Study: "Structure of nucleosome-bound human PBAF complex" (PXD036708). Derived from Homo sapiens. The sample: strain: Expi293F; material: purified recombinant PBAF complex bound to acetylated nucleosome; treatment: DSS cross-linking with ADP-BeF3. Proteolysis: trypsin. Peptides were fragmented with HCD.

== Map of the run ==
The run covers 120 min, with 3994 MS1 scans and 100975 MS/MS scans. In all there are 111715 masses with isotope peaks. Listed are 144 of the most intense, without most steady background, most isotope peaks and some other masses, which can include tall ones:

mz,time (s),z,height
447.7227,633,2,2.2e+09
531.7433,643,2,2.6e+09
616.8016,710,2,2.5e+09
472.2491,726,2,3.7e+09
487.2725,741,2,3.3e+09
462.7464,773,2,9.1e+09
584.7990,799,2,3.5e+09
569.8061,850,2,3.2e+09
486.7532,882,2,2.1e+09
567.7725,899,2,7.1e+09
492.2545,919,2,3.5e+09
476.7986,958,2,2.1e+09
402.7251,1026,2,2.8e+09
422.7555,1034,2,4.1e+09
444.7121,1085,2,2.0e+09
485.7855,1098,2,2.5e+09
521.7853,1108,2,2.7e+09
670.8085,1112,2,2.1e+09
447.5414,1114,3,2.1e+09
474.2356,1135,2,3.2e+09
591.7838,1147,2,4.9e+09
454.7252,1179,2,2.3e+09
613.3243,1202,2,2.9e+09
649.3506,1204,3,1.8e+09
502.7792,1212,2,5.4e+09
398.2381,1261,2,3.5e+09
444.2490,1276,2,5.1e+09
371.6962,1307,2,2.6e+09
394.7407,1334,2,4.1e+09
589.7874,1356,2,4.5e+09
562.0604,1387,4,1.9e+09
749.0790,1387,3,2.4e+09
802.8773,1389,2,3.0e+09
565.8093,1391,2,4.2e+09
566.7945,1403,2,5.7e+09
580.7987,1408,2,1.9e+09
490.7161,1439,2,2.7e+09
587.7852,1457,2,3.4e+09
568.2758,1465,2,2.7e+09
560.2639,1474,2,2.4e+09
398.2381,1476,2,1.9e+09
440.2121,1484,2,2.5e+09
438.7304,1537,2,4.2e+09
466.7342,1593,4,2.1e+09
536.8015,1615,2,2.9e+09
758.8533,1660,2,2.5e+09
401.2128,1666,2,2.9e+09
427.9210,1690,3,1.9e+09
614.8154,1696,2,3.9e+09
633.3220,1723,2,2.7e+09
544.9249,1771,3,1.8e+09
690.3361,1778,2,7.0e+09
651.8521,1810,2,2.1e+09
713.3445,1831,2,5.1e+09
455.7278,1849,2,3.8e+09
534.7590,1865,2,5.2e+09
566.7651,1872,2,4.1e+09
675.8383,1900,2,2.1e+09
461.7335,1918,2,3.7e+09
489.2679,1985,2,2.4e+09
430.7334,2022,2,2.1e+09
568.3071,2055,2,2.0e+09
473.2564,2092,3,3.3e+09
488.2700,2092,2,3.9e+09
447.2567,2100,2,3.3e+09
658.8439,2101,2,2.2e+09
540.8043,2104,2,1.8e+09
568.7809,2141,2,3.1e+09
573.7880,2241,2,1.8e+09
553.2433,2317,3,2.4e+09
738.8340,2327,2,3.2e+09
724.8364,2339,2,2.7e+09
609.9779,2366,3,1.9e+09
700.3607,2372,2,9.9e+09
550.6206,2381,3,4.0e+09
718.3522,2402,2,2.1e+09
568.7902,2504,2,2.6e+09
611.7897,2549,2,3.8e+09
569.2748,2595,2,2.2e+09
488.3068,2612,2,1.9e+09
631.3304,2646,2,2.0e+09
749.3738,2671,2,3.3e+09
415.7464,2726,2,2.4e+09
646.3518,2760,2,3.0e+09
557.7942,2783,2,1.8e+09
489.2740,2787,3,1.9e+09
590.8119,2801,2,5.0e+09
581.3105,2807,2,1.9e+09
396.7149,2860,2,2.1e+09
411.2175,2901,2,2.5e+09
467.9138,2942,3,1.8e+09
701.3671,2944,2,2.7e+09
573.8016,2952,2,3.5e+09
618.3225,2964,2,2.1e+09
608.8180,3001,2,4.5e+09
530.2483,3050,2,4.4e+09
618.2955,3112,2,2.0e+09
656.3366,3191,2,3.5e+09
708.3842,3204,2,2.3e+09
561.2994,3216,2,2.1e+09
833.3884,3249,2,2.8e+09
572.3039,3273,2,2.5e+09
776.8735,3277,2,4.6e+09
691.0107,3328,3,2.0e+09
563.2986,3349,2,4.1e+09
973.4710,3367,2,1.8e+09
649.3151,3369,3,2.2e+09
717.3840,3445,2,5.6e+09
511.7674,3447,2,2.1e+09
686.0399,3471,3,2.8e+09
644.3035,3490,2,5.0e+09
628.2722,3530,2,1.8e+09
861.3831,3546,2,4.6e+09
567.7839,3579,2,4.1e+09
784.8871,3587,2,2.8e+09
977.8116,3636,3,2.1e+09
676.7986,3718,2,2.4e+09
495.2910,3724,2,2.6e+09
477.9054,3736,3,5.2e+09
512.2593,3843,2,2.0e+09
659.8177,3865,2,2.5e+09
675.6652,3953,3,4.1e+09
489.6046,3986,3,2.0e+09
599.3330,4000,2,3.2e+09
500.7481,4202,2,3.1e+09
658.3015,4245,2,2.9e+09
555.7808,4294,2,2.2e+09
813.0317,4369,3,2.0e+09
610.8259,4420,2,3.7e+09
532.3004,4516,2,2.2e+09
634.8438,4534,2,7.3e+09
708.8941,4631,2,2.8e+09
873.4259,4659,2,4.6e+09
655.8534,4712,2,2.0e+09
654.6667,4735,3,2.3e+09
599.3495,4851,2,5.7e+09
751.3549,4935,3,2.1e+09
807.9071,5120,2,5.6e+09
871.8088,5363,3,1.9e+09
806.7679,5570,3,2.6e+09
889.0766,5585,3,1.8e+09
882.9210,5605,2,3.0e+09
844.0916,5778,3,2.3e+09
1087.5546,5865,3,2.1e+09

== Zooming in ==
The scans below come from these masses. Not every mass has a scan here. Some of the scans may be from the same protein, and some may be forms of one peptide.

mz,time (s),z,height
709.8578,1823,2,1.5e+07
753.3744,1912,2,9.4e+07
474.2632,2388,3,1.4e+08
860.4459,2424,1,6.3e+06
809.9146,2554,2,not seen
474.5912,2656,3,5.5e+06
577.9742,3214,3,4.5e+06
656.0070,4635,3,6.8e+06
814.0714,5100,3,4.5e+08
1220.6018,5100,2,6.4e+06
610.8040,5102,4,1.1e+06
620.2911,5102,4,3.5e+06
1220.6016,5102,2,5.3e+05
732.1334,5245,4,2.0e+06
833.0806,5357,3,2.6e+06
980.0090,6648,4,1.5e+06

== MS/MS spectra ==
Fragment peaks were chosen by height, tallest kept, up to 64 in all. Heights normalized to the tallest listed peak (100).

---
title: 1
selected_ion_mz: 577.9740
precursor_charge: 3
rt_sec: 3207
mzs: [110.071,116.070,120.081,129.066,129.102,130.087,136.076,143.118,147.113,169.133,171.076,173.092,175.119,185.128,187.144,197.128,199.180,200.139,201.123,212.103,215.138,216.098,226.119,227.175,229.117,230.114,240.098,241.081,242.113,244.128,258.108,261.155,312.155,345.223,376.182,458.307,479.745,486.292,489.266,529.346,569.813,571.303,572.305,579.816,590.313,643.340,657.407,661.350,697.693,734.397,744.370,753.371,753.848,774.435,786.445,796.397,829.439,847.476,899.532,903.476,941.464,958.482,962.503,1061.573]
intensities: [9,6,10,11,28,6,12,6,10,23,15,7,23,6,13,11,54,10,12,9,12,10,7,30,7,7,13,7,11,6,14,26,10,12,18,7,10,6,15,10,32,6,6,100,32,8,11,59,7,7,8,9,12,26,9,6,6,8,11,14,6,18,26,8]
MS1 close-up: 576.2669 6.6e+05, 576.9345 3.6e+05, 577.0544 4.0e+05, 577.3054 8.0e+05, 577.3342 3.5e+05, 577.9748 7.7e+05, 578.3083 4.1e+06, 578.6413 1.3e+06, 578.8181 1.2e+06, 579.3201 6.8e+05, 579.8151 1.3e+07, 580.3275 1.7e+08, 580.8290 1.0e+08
Fragment ions: 147.113: y1 +K | 261.155: y2 +N | 376.182: y3 +D | 489.266: y4 +L | 590.313: y5 +T | 661.350: y6 +A | 774.435: y7 +I | 903.476: y8 +E | 753.371: y14²⁺ | 227.175: b2 +LL | 486.292: b5 +STA | 829.439: b8 +SQQ | 958.482: b9 +E | 129.102: y1-H2O | 130.087: y1-NH3 | 244.128: y2-NH3 | 643.340: y6-H2O | 744.370: y14-H2O²⁺ | 941.464: b9-NH3 | 199.180: a2 | 572.305: prec-NH3³⁺
First choice: LLSTASQQEIATLDNK (0.99)
Protein: SWI/SNF-related matrix-associated actin-dependent regulator of chromatin subfamily D member 1 (SMARCD1, Q96GM5)

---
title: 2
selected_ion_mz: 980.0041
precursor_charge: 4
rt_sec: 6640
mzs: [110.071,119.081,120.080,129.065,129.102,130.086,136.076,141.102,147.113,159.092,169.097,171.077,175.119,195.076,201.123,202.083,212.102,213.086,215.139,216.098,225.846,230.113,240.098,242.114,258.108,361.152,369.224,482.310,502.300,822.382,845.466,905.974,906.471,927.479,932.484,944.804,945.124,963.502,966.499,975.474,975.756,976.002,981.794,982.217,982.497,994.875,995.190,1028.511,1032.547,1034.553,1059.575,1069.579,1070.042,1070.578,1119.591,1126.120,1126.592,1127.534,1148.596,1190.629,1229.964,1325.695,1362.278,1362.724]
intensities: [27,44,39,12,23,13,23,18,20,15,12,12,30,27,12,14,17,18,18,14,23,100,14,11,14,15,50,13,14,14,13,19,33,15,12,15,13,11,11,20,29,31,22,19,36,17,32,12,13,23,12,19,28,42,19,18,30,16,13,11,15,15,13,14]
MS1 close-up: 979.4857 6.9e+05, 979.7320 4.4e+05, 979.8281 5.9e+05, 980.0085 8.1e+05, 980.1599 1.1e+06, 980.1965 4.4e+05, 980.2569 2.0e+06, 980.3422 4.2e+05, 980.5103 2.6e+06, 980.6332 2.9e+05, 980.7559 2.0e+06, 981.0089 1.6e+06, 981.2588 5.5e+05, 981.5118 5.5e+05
Fragment ions: 147.113: y1 +K | 502.300: y4 +NQL | 845.466: y7 +ETI | 1325.695: y11 | 1069.579: y18²⁺ | 1126.120: y19²⁺ +I | 1190.629: y20²⁺ +E | 1032.547: y27³⁺ | 1229.964: y32³⁺ | 230.113: b2 +TQ | 361.152: b3 +M | 822.382: b7 | 129.102: y1-H2O | 130.086: y1-NH3 | 212.102: b2-H2O | 213.086: b2-NH3 | 975.756: prec-NH3⁴⁺ | 110.071: immonium H | 120.080: immonium F | 976.002: prec-NH3⁴⁺ iso1
First choice: TQMNSFLLSTASQQEIATLDNK(cam)IHETIETINQLK (0.30); or TQMNSFLLSTASQQEIATLD(cam)NKIHETIETINQLK (0.05)
The peaks do not settle the modification site.
Protein: SWI/SNF-related matrix-associated actin-dependent regulator of chromatin subfamily D member 1 (SMARCD1, Q96GM5), if the peptide is right

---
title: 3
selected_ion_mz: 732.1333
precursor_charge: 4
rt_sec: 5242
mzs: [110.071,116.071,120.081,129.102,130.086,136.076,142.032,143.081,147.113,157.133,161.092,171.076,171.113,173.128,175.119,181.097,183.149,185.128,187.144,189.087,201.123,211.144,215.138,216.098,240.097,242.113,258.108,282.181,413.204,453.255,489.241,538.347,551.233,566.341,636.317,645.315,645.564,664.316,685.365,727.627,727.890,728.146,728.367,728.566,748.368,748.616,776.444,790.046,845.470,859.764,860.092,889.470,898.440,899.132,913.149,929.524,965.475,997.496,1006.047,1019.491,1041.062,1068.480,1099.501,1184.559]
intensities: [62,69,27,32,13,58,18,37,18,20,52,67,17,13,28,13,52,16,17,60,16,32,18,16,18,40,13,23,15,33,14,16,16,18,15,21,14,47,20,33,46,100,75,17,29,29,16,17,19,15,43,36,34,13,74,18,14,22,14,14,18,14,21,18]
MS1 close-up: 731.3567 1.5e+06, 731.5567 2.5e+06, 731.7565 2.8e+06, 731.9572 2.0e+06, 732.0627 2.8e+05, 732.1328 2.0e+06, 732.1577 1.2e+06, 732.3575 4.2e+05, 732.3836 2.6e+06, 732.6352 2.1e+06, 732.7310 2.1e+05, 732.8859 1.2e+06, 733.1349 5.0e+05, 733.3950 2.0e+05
Fragment ions: 147.113: y1 +K | 845.470: y7 | 1041.062: y18²⁺ | 889.470: y23³⁺ | 913.149: y24³⁺ +A | 189.087: b2 +ST | 129.102: y1-H2O | 130.086: y1-NH3 | 171.076: b2-H2O | 242.113: b3-H2O | 161.092: a2 | 727.627: prec-H2O⁴⁺ | 110.071: immonium H
First choice: STASQQEIATLDNKIHETIETINQLK (0.60)
Protein: SWI/SNF-related matrix-associated actin-dependent regulator of chromatin subfamily D member 1 (SMARCD1, Q96GM5), if the peptide is right

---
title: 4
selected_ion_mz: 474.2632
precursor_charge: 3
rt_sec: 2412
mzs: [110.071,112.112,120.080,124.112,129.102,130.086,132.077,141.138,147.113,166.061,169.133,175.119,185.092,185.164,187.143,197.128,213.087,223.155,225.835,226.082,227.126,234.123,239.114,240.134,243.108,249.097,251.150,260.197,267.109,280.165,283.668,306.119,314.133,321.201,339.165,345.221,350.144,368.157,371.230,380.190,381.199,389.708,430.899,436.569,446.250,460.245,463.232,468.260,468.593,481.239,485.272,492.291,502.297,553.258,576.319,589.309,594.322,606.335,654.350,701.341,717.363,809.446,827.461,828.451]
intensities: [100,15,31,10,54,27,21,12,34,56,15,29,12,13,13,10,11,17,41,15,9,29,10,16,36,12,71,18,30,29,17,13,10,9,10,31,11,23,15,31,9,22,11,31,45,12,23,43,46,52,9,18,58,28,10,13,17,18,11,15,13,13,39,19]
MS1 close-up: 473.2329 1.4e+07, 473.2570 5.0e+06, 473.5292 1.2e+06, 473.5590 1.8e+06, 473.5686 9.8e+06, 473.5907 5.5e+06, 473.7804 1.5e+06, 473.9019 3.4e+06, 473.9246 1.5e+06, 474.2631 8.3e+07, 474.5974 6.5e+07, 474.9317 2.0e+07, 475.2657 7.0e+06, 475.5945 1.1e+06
Fragment ions: 147.113: y1 +K | 260.197: y2 +L | 502.297: y4 +NQ | 827.461: y7 +ET(-h2o)I | 654.350: y11²⁺ | 436.569: y11³⁺ | 251.150: b2 +IH | 380.190: b3 +E | 481.239: b4 +T | 594.322: b5 +I | 460.245: b8²⁺ +ET(-h2o)I | 129.102: y1-H2O | 130.086: y1-NH3 | 371.230: y3-NH3 | 485.272: y4-NH3 | 809.446: y7-H2O | 463.232: b4-H2O | 223.155: a2 | 468.260: prec-H2O³⁺ | 468.593: prec-NH3³⁺ | 169.133: int. T(-h2o)I-CO | 185.092: int. ET(-h2o)-CO | 197.128: int. T(-h2o)I | 213.087: int. ET(-h2o) | 239.114: int. HE-CO | 243.108: int. NQ | 249.097: int. HE-H2O | 267.109: int. HE | 350.144: int. HET-H2O | 368.157: int. HET | 110.071: immonium H
First choice: IHETIET(-h2o)INQLK (0.55); or IHETIE(-h2o)TINQLK (0.30)
The peaks do not settle the modification site.
Protein: SWI/SNF-related matrix-associated actin-dependent regulator of chromatin subfamily D member 1 (SMARCD1, Q96GM5)

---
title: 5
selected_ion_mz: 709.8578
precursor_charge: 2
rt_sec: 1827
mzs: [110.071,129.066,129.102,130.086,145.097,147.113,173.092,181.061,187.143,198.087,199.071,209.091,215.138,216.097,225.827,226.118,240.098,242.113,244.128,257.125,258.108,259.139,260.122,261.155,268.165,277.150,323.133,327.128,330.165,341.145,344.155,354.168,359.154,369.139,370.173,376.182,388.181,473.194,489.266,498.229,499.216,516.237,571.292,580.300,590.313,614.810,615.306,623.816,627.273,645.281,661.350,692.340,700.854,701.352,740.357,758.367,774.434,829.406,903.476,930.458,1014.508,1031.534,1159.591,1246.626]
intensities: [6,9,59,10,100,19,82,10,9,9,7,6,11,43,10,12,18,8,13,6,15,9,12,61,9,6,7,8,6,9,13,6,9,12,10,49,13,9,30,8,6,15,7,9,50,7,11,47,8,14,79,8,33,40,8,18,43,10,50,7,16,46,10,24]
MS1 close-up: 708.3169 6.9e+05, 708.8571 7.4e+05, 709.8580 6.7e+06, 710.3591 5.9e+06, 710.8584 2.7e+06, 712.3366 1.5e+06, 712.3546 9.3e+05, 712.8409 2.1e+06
Against scan 1, the neutral mass is about 313.20 Da lighter. Shared peaks include scan 1's y1, y2, y3, y4, y5, y6, y7 and y8. Shifted by that mass: that scan's b5 to 173.092 (b2 here), b8 to 516.237 (b5 here), b9 to 645.281 (b6 here).
Fragment ions: 147.113: y1 +K | 261.155: y2 +N | 376.182: y3 +D | 489.266: y4 +L | 590.313: y5 +T | 661.350: y6 +A | 774.434: y7 +I | 903.476: y8 +E | 1031.534: y9 +Q | 1159.591: y10 +Q | 580.300: y10²⁺ | 1246.626: y11 +S | 623.816: y11²⁺ | 173.092: b2 +TA | 260.122: b3 +S | 388.181: b4 +Q | 516.237: b5 +Q | 645.281: b6 +E | 758.367: b7 +I | 829.406: b8 +A | 930.458: b9 +T | 129.102: y1-H2O | 130.086: y1-NH3 | 244.128: y2-NH3 | 359.154: y3-NH3 | 1014.508: y9-NH3 | 571.292: y10-H2O²⁺ | 614.810: y11-H2O²⁺ | 615.306: y11-NH3²⁺ | 242.113: b3-H2O | 370.173: b4-H2O | 498.229: b5-H2O | 499.216: b5-NH3 | 627.273: b6-H2O | 740.357: b7-H2O | 145.097: a2 | 700.854: prec-H2O²⁺ | 187.143: int. TL-CO | 198.087: int. SQ-H2O | 215.138: int. TL | 216.097: int. SQ | 240.098: int. QE-H2O | 257.125: int. QQ | 258.108: int. QE | 330.165: int. TLD | 344.155: int. SQQ | 473.194: int. SQQE | 701.352: prec-H2O²⁺ iso1
First choice: TASQQEIATLDNK (0.99)
Protein: SWI/SNF-related matrix-associated actin-dependent regulator of chromatin subfamily D member 1 (SMARCD1, Q96GM5)

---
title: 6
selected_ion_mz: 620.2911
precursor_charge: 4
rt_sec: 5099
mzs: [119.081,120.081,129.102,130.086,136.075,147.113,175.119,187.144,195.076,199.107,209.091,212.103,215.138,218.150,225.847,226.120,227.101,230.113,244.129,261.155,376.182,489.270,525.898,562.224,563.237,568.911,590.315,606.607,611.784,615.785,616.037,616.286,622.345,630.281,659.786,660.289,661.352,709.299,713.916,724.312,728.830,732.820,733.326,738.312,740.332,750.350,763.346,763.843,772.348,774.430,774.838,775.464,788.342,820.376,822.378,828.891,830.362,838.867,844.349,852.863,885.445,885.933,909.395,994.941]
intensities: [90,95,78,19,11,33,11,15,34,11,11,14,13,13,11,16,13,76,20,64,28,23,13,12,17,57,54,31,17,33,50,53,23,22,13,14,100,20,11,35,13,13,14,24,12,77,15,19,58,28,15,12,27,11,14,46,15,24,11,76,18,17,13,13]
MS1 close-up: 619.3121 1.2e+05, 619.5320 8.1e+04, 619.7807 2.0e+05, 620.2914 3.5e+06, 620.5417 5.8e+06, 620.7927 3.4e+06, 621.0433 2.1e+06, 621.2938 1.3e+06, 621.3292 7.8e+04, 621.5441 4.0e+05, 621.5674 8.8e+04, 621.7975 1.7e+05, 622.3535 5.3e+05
Relative to scan 1, the neutral mass is about 746.24 Da heavier. Recurring here: scan 1's y1, y2, y3, y4, y5, y6 and y7.
Fragment ions: 147.113: y1 +K | 261.155: y2 +N | 376.182: y3 +D | 489.270: y4 +L | 590.315: y5 +T | 661.352: y6 +A | 774.430: y7 +I | 728.830: y13²⁺ | 772.348: y14²⁺ +S | 828.891: y15²⁺ +L | 885.445: y16²⁺ +L | 230.113: b2 +TQ | 562.224: b5 +MNS | 709.299: b6 +F | 822.378: b7 +L | 129.102: y1-H2O | 130.086: y1-NH3 | 244.129: y2-NH3 | 763.346: y14-H2O²⁺ | 763.843: y14-NH3²⁺ | 820.376: y15-NH3²⁺ | 212.103: b2-H2O | 615.785: prec-H2O⁴⁺ | 616.037: prec-NH3⁴⁺ | 187.144: int. TL-CO | 215.138: int. TL | 120.081: immonium F | 616.286: prec-NH3⁴⁺ iso1
First choice: TQMNSFLLSTASQQEIATLDNK, carrying a calcium ion in place of two protons (+37.947 Da) at an undetermined site (0.90)
Protein: SWI/SNF-related matrix-associated actin-dependent regulator of chromatin subfamily D member 1 (SMARCD1, Q96GM5)

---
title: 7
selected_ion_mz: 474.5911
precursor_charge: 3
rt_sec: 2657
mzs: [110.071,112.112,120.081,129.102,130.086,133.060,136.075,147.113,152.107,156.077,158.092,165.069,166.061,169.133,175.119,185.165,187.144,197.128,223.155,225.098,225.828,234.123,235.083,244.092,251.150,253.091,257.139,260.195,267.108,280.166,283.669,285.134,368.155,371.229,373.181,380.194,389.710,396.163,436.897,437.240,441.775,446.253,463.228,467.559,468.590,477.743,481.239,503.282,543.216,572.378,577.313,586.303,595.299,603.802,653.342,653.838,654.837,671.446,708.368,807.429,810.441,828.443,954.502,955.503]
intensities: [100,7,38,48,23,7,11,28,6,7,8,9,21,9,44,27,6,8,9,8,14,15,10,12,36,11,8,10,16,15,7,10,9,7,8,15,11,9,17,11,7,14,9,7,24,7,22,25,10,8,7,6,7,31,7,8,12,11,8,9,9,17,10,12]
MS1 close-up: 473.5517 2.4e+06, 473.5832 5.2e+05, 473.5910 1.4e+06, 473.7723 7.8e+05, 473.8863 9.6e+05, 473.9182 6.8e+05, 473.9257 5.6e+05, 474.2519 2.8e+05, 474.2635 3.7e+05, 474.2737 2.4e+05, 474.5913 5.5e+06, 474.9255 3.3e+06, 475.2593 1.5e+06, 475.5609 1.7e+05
Fragment ions: 147.113: y1 +K | 260.195: y2 +L | 828.443: y7 | 586.303: y10²⁺ +ETI | 654.837: y11²⁺ +H | 436.897: y11³⁺ | 251.150: b2 +IH | 380.194: b3 +E | 481.239: b4 +T | 129.102: y1-H2O | 130.086: y1-NH3 | 371.229: y3-NH3 | 810.441: y7-H2O | 577.313: y10-H2O²⁺ | 463.228: b4-H2O | 223.155: a2 | 468.590: prec-H2O³⁺ | 368.155: int. HET | 110.071: immonium H
First choice: IHETIETIN(-nh3)QLK (0.45); or IHETIETINQ(-nh3)LK (0.25)
The peaks do not settle the modification site.
Protein: SWI/SNF-related matrix-associated actin-dependent regulator of chromatin subfamily D member 1 (SMARCD1, Q96GM5), if the peptide is right

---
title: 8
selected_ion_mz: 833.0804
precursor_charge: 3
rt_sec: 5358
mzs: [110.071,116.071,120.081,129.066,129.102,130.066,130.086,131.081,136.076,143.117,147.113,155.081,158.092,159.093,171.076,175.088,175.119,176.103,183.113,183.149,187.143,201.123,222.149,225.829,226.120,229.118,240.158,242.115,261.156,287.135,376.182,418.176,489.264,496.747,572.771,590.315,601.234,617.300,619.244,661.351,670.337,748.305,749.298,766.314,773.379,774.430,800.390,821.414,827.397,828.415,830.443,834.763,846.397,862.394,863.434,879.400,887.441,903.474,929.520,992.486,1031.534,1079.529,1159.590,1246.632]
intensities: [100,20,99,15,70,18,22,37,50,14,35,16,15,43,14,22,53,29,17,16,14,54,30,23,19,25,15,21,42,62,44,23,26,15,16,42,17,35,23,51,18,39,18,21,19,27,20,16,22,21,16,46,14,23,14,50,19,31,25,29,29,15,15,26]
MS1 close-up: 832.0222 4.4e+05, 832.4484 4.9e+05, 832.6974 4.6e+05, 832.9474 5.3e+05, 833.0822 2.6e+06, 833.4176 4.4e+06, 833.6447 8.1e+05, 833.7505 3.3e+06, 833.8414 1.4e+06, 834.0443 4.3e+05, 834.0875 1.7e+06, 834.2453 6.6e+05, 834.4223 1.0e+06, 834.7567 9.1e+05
Compared with scan 6, this peptide measures about 19.08 Da heavier. Shared peaks include scan 6's y1, y2, y3, y4, y5, y6 and y7.
Fragment ions: 147.113: y1 +K | 261.156: y2 +N | 131.081: y2²⁺ | 376.182: y3 +D | 489.264: y4 +L | 590.315: y5 +T | 661.351: y6 +A | 774.430: y7 +I | 903.474: y8 +E | 1031.534: y9 +Q | 1159.590: y10 +Q | 1246.632: y11 +S | 287.135: b2 +(cam)-TQ | 418.176: b3 +M | 619.244: b5 +NS | 766.314: b6 +F | 879.400: b7 +L | 992.486: b8 +L | 1079.529: b9 +S | 129.102: y1-H2O | 130.086: y1-NH3 | 601.234: b5-H2O | 748.305: b6-H2O | 749.298: b6-NH3 | 827.397: prec-NH3³⁺ | 183.113: int. LS-H2O | 201.123: int. LS | 229.118: int. LD | 120.081: immonium F
First choice: (cam)-TQMNSFLLSTASQQEIATLDNK (0.50)
Protein: SWI/SNF-related matrix-associated actin-dependent regulator of chromatin subfamily D member 1 (SMARCD1, Q96GM5), if the peptide is right

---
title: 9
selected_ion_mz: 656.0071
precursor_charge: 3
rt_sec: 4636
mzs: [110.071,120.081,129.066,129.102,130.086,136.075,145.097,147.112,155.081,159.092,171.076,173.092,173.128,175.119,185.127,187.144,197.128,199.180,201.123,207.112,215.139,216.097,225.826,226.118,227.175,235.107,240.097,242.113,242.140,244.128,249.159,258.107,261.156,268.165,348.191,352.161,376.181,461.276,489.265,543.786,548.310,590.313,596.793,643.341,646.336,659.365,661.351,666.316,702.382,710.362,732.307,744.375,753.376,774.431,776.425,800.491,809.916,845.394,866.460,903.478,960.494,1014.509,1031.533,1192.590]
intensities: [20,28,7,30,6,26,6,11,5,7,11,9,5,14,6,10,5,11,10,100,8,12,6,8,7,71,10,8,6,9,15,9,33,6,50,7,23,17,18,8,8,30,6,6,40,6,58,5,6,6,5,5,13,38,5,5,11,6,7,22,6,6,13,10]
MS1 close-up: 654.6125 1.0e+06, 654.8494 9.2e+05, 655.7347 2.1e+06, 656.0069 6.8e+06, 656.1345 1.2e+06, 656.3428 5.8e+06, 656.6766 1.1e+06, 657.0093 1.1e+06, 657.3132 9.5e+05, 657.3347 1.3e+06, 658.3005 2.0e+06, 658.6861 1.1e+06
Compared with scan 1, this peptide measures about 234.10 Da heavier. Recurring here: scan 1's y2, y3, y4, y5, y6, y7, y8 and y14²⁺. Shifted by that mass: scan 1's b2 to 461.276 (b4 here), b9 to 1192.590 (b11 here).
Fragment ions: 147.112: y1 +K | 261.156: y2 +N | 376.181: y3 +D | 489.265: y4 +L | 590.313: y5 +T | 661.351: y6 +A | 774.431: y7 +I | 903.478: y8 +E | 1031.533: y9 +Q | 753.376: y14²⁺ | 809.916: y15²⁺ +L | 866.460: y16²⁺ +L | 235.107: b2 +SF | 348.191: b3 +L | 461.276: b4 +L | 548.310: b5 +S | 1192.590: b11 | 129.102: y1-H2O | 130.086: y1-NH3 | 244.128: y2-NH3 | 643.341: y6-H2O | 1014.509: y9-NH3 | 744.375: y14-H2O²⁺ | 702.382: b7-H2O | 207.112: a2 | 145.097: int. TA-CO | 155.081: int. TA-H2O | 173.092: int. TA | 173.128: int. LS-CO | 185.127: int. IA | 187.144: int. TL-CO | 197.128: int. TL-H2O | 199.180: int. LL-CO | 201.123: int. LS | 215.139: int. TL | 216.097: int. SQ | 227.175: int. LL | 240.097: int. QE-H2O | 258.107: int. QE | 120.081: immonium F
First choice: SFLLSTASQQEIATLDNK (0.99)
Protein: SWI/SNF-related matrix-associated actin-dependent regulator of chromatin subfamily D member 1 (SMARCD1, Q96GM5)

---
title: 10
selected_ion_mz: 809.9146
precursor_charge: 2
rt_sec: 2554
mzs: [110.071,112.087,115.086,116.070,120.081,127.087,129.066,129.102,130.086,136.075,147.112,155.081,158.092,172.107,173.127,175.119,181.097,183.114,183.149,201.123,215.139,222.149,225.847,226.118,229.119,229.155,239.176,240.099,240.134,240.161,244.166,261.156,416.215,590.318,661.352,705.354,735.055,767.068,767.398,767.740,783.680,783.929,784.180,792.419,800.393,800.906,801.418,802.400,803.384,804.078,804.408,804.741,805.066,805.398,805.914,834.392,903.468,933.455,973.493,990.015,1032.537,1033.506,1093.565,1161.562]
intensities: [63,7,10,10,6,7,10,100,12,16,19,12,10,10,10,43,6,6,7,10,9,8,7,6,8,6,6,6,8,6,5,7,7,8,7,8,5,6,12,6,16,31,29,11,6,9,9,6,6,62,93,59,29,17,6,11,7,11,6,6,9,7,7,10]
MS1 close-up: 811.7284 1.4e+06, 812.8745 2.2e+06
Relative to scan 1, the neutral mass is about 113.09 Da lighter. Recurring here: that scan's y1, y2, y5, y6 and y8.
Fragment ions: 147.112: y1 +K | 261.156: y2 +N | 590.318: y5 +TLD | 661.352: y6 +A | 903.468: y8 +EI | 201.123: b2 +LS | 129.102: y1-H2O | 130.086: y1-NH3 | 183.114: b2-H2O | 173.127: a2 | 800.906: prec-H2O²⁺
First choice: LSTASQQEIATLDNK (0.70)
Protein: SWI/SNF-related matrix-associated actin-dependent regulator of chromatin subfamily D member 1 (SMARCD1, Q96GM5), if the peptide is right

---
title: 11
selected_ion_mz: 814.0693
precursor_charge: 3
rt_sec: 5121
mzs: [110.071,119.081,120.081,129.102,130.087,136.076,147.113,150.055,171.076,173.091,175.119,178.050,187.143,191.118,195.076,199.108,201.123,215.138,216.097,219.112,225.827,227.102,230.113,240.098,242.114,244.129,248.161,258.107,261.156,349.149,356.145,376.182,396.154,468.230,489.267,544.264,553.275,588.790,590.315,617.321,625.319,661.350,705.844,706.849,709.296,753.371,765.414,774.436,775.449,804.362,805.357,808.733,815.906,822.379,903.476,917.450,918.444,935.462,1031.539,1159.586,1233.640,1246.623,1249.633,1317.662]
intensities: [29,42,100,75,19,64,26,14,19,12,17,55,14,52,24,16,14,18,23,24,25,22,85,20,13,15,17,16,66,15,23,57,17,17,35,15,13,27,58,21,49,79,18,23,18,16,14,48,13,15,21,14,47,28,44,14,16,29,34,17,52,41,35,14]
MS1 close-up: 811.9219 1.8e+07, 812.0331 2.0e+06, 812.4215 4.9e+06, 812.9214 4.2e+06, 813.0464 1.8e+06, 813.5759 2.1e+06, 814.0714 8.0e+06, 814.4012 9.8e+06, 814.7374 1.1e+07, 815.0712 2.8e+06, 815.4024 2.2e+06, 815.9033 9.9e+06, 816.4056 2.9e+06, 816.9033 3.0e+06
Against scan 6, this peptide measures about 37.95 Da lighter. The peaks in common include scan 6's b7, y1, y2, y3, y4, y5, y6 and y7. Moved by the same mass, divided by the ion's charge: scan 6's y14²⁺ to 753.371.
Fragment ions: 147.113: y1 +K | 261.156: y2 +N | 376.182: y3 +D | 489.267: y4 +L | 590.315: y5 +T | 661.350: y6 +A | 774.436: y7 +I | 903.476: y8 +E | 1031.539: y9 +Q | 1159.586: y10 +Q | 1246.623: y11 +S | 1317.662: y12 +A | 753.371: y14²⁺ +ST | 230.113: b2 +TQ | 709.296: b6 | 822.379: b7 +L | 935.462: b8 +L | 129.102: y1-H2O | 130.087: y1-NH3 | 244.129: y2-NH3 | 804.362: b7-H2O | 805.357: b7-NH3 | 917.450: b8-H2O | 918.444: b8-NH3 | 173.091: int. TA | 187.143: int. TL-CO | 201.123: int. LS | 215.138: int. TL | 216.097: int. SQ | 240.098: int. QE-H2O | 258.107: int. QE | 349.149: int. NSF | 120.081: immonium F
First choice: TQMNSFLLSTASQQEIATLDNK (0.99)
Protein: SWI/SNF-related matrix-associated actin-dependent regulator of chromatin subfamily D member 1 (SMARCD1, Q96GM5)

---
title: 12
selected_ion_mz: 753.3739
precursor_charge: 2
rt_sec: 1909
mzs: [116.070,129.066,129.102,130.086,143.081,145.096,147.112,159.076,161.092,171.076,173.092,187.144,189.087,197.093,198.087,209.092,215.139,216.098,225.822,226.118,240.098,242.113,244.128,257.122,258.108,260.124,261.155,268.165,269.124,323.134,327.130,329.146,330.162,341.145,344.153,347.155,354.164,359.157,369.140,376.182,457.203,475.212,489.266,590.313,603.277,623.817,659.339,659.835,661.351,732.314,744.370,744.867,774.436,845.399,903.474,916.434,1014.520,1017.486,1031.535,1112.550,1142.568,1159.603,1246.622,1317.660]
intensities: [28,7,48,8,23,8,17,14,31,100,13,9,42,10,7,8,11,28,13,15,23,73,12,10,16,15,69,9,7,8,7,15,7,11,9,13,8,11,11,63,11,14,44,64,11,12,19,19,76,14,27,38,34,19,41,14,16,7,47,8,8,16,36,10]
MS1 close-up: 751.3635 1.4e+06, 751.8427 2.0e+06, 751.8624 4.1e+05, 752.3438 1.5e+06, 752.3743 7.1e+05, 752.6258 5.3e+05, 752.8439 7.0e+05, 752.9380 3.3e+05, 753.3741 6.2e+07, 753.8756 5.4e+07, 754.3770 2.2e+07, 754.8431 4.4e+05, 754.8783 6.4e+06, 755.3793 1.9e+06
Relative to scan 5, the neutral mass is about 87.03 Da heavier. Recurring here: that scan's y5, y6, y7, y8, y9, y10, y11 and y11²⁺. Shifted by that mass: scan 5's b2 to 260.124 (b3 here), b3 to 347.155 (b4 here), b4 to 475.212 (b5 here), b5 to 603.277 (b6 here), b6 to 732.314 (b7 here).
Fragment ions: 147.112: y1 +K | 261.155: y2 +N | 376.182: y3 +D | 489.266: y4 +L | 590.313: y5 +T | 661.351: y6 +A | 774.436: y7 +I | 903.474: y8 +E | 1031.535: y9 +Q | 1159.603: y10 +Q | 1246.622: y11 +S | 623.817: y11²⁺ | 1317.660: y12 +A | 659.339: y12²⁺ | 189.087: b2 +ST | 260.124: b3 +A | 347.155: b4 +S | 475.212: b5 +Q | 603.277: b6 +Q | 732.314: b7 +E | 845.399: b8 +I | 916.434: b9 +A | 1017.486: b10 +T | 129.102: y1-H2O | 130.086: y1-NH3 | 244.128: y2-NH3 | 359.157: y3-NH3 | 1142.568: y10-NH3 | 171.076: b2-H2O | 242.113: b3-H2O | 329.146: b4-H2O | 457.203: b5-H2O | 1112.550: b11-H2O | 161.092: a2 | 744.370: prec-H2O²⁺ | 744.867: prec-NH3²⁺ | 145.096: int. TA-CO | 159.076: int. AS | 173.092: int. TA | 187.144: int. TL-CO | 198.087: int. SQ-H2O | 215.139: int. TL | 216.098: int. SQ | 240.098: int. QE-H2O | 257.122: int. QQ | 258.108: int. QE | 344.153: int. SQQ | 659.835: y12²⁺ iso1
First choice: STASQQEIATLDNK (0.99)
Protein: SWI/SNF-related matrix-associated actin-dependent regulator of chromatin subfamily D member 1 (SMARCD1, Q96GM5)

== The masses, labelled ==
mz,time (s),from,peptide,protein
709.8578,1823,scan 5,TASQQEIATLDNK,SMARCD1
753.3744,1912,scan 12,STASQQEIATLDNK,SMARCD1
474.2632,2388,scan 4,IHETIET(-h2o)INQLK (site uncertain),SMARCD1
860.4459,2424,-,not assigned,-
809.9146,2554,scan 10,LSTASQQEIATLDNK (uncertain),"SMARCD1, if the peptide is right"
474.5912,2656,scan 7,IHETIETIN(-nh3)QLK (only a guess),"SMARCD1, if the peptide is right"
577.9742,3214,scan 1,LLSTASQQEIATLDNK,SMARCD1
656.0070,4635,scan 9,SFLLSTASQQEIATLDNK,SMARCD1
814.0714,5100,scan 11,TQMNSFLLSTASQQEIATLDNK,SMARCD1
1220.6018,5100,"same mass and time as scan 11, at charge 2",TQMNSFLLSTASQQEIATLDNK,SMARCD1
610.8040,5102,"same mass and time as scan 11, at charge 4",TQMNSFLLSTASQQEIATLDNK,SMARCD1
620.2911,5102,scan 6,TQMNSFLLSTASQQEIATLDNK with a calcium ion in place of two protons (+37.947 Da) (unlocalised),SMARCD1
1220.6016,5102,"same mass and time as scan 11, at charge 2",TQMNSFLLSTASQQEIATLDNK,SMARCD1
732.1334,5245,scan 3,STASQQEIATLDNKIHETIETINQLK (uncertain),"SMARCD1, if the peptide is right"
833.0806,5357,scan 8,(cam)-TQMNSFLLSTASQQEIATLDNK (uncertain),"SMARCD1, if the peptide is right"
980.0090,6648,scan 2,TQMNSFLLSTASQQEIATLDNK(cam)IHETIETINQLK (only a guess),"SMARCD1, if the peptide is right"

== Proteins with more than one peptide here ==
- Scans 1, 4, 5, 6, 9, 11 and 12: 6 peptides of SWI/SNF-related matrix-associated actin-dependent regulator of chromatin subfamily D member 1 (SMARCD1, Q96GM5). These scans cover residues 402-435 of its 515 residues. Scans 2, 3, 7, 8 and 10 may belong here too.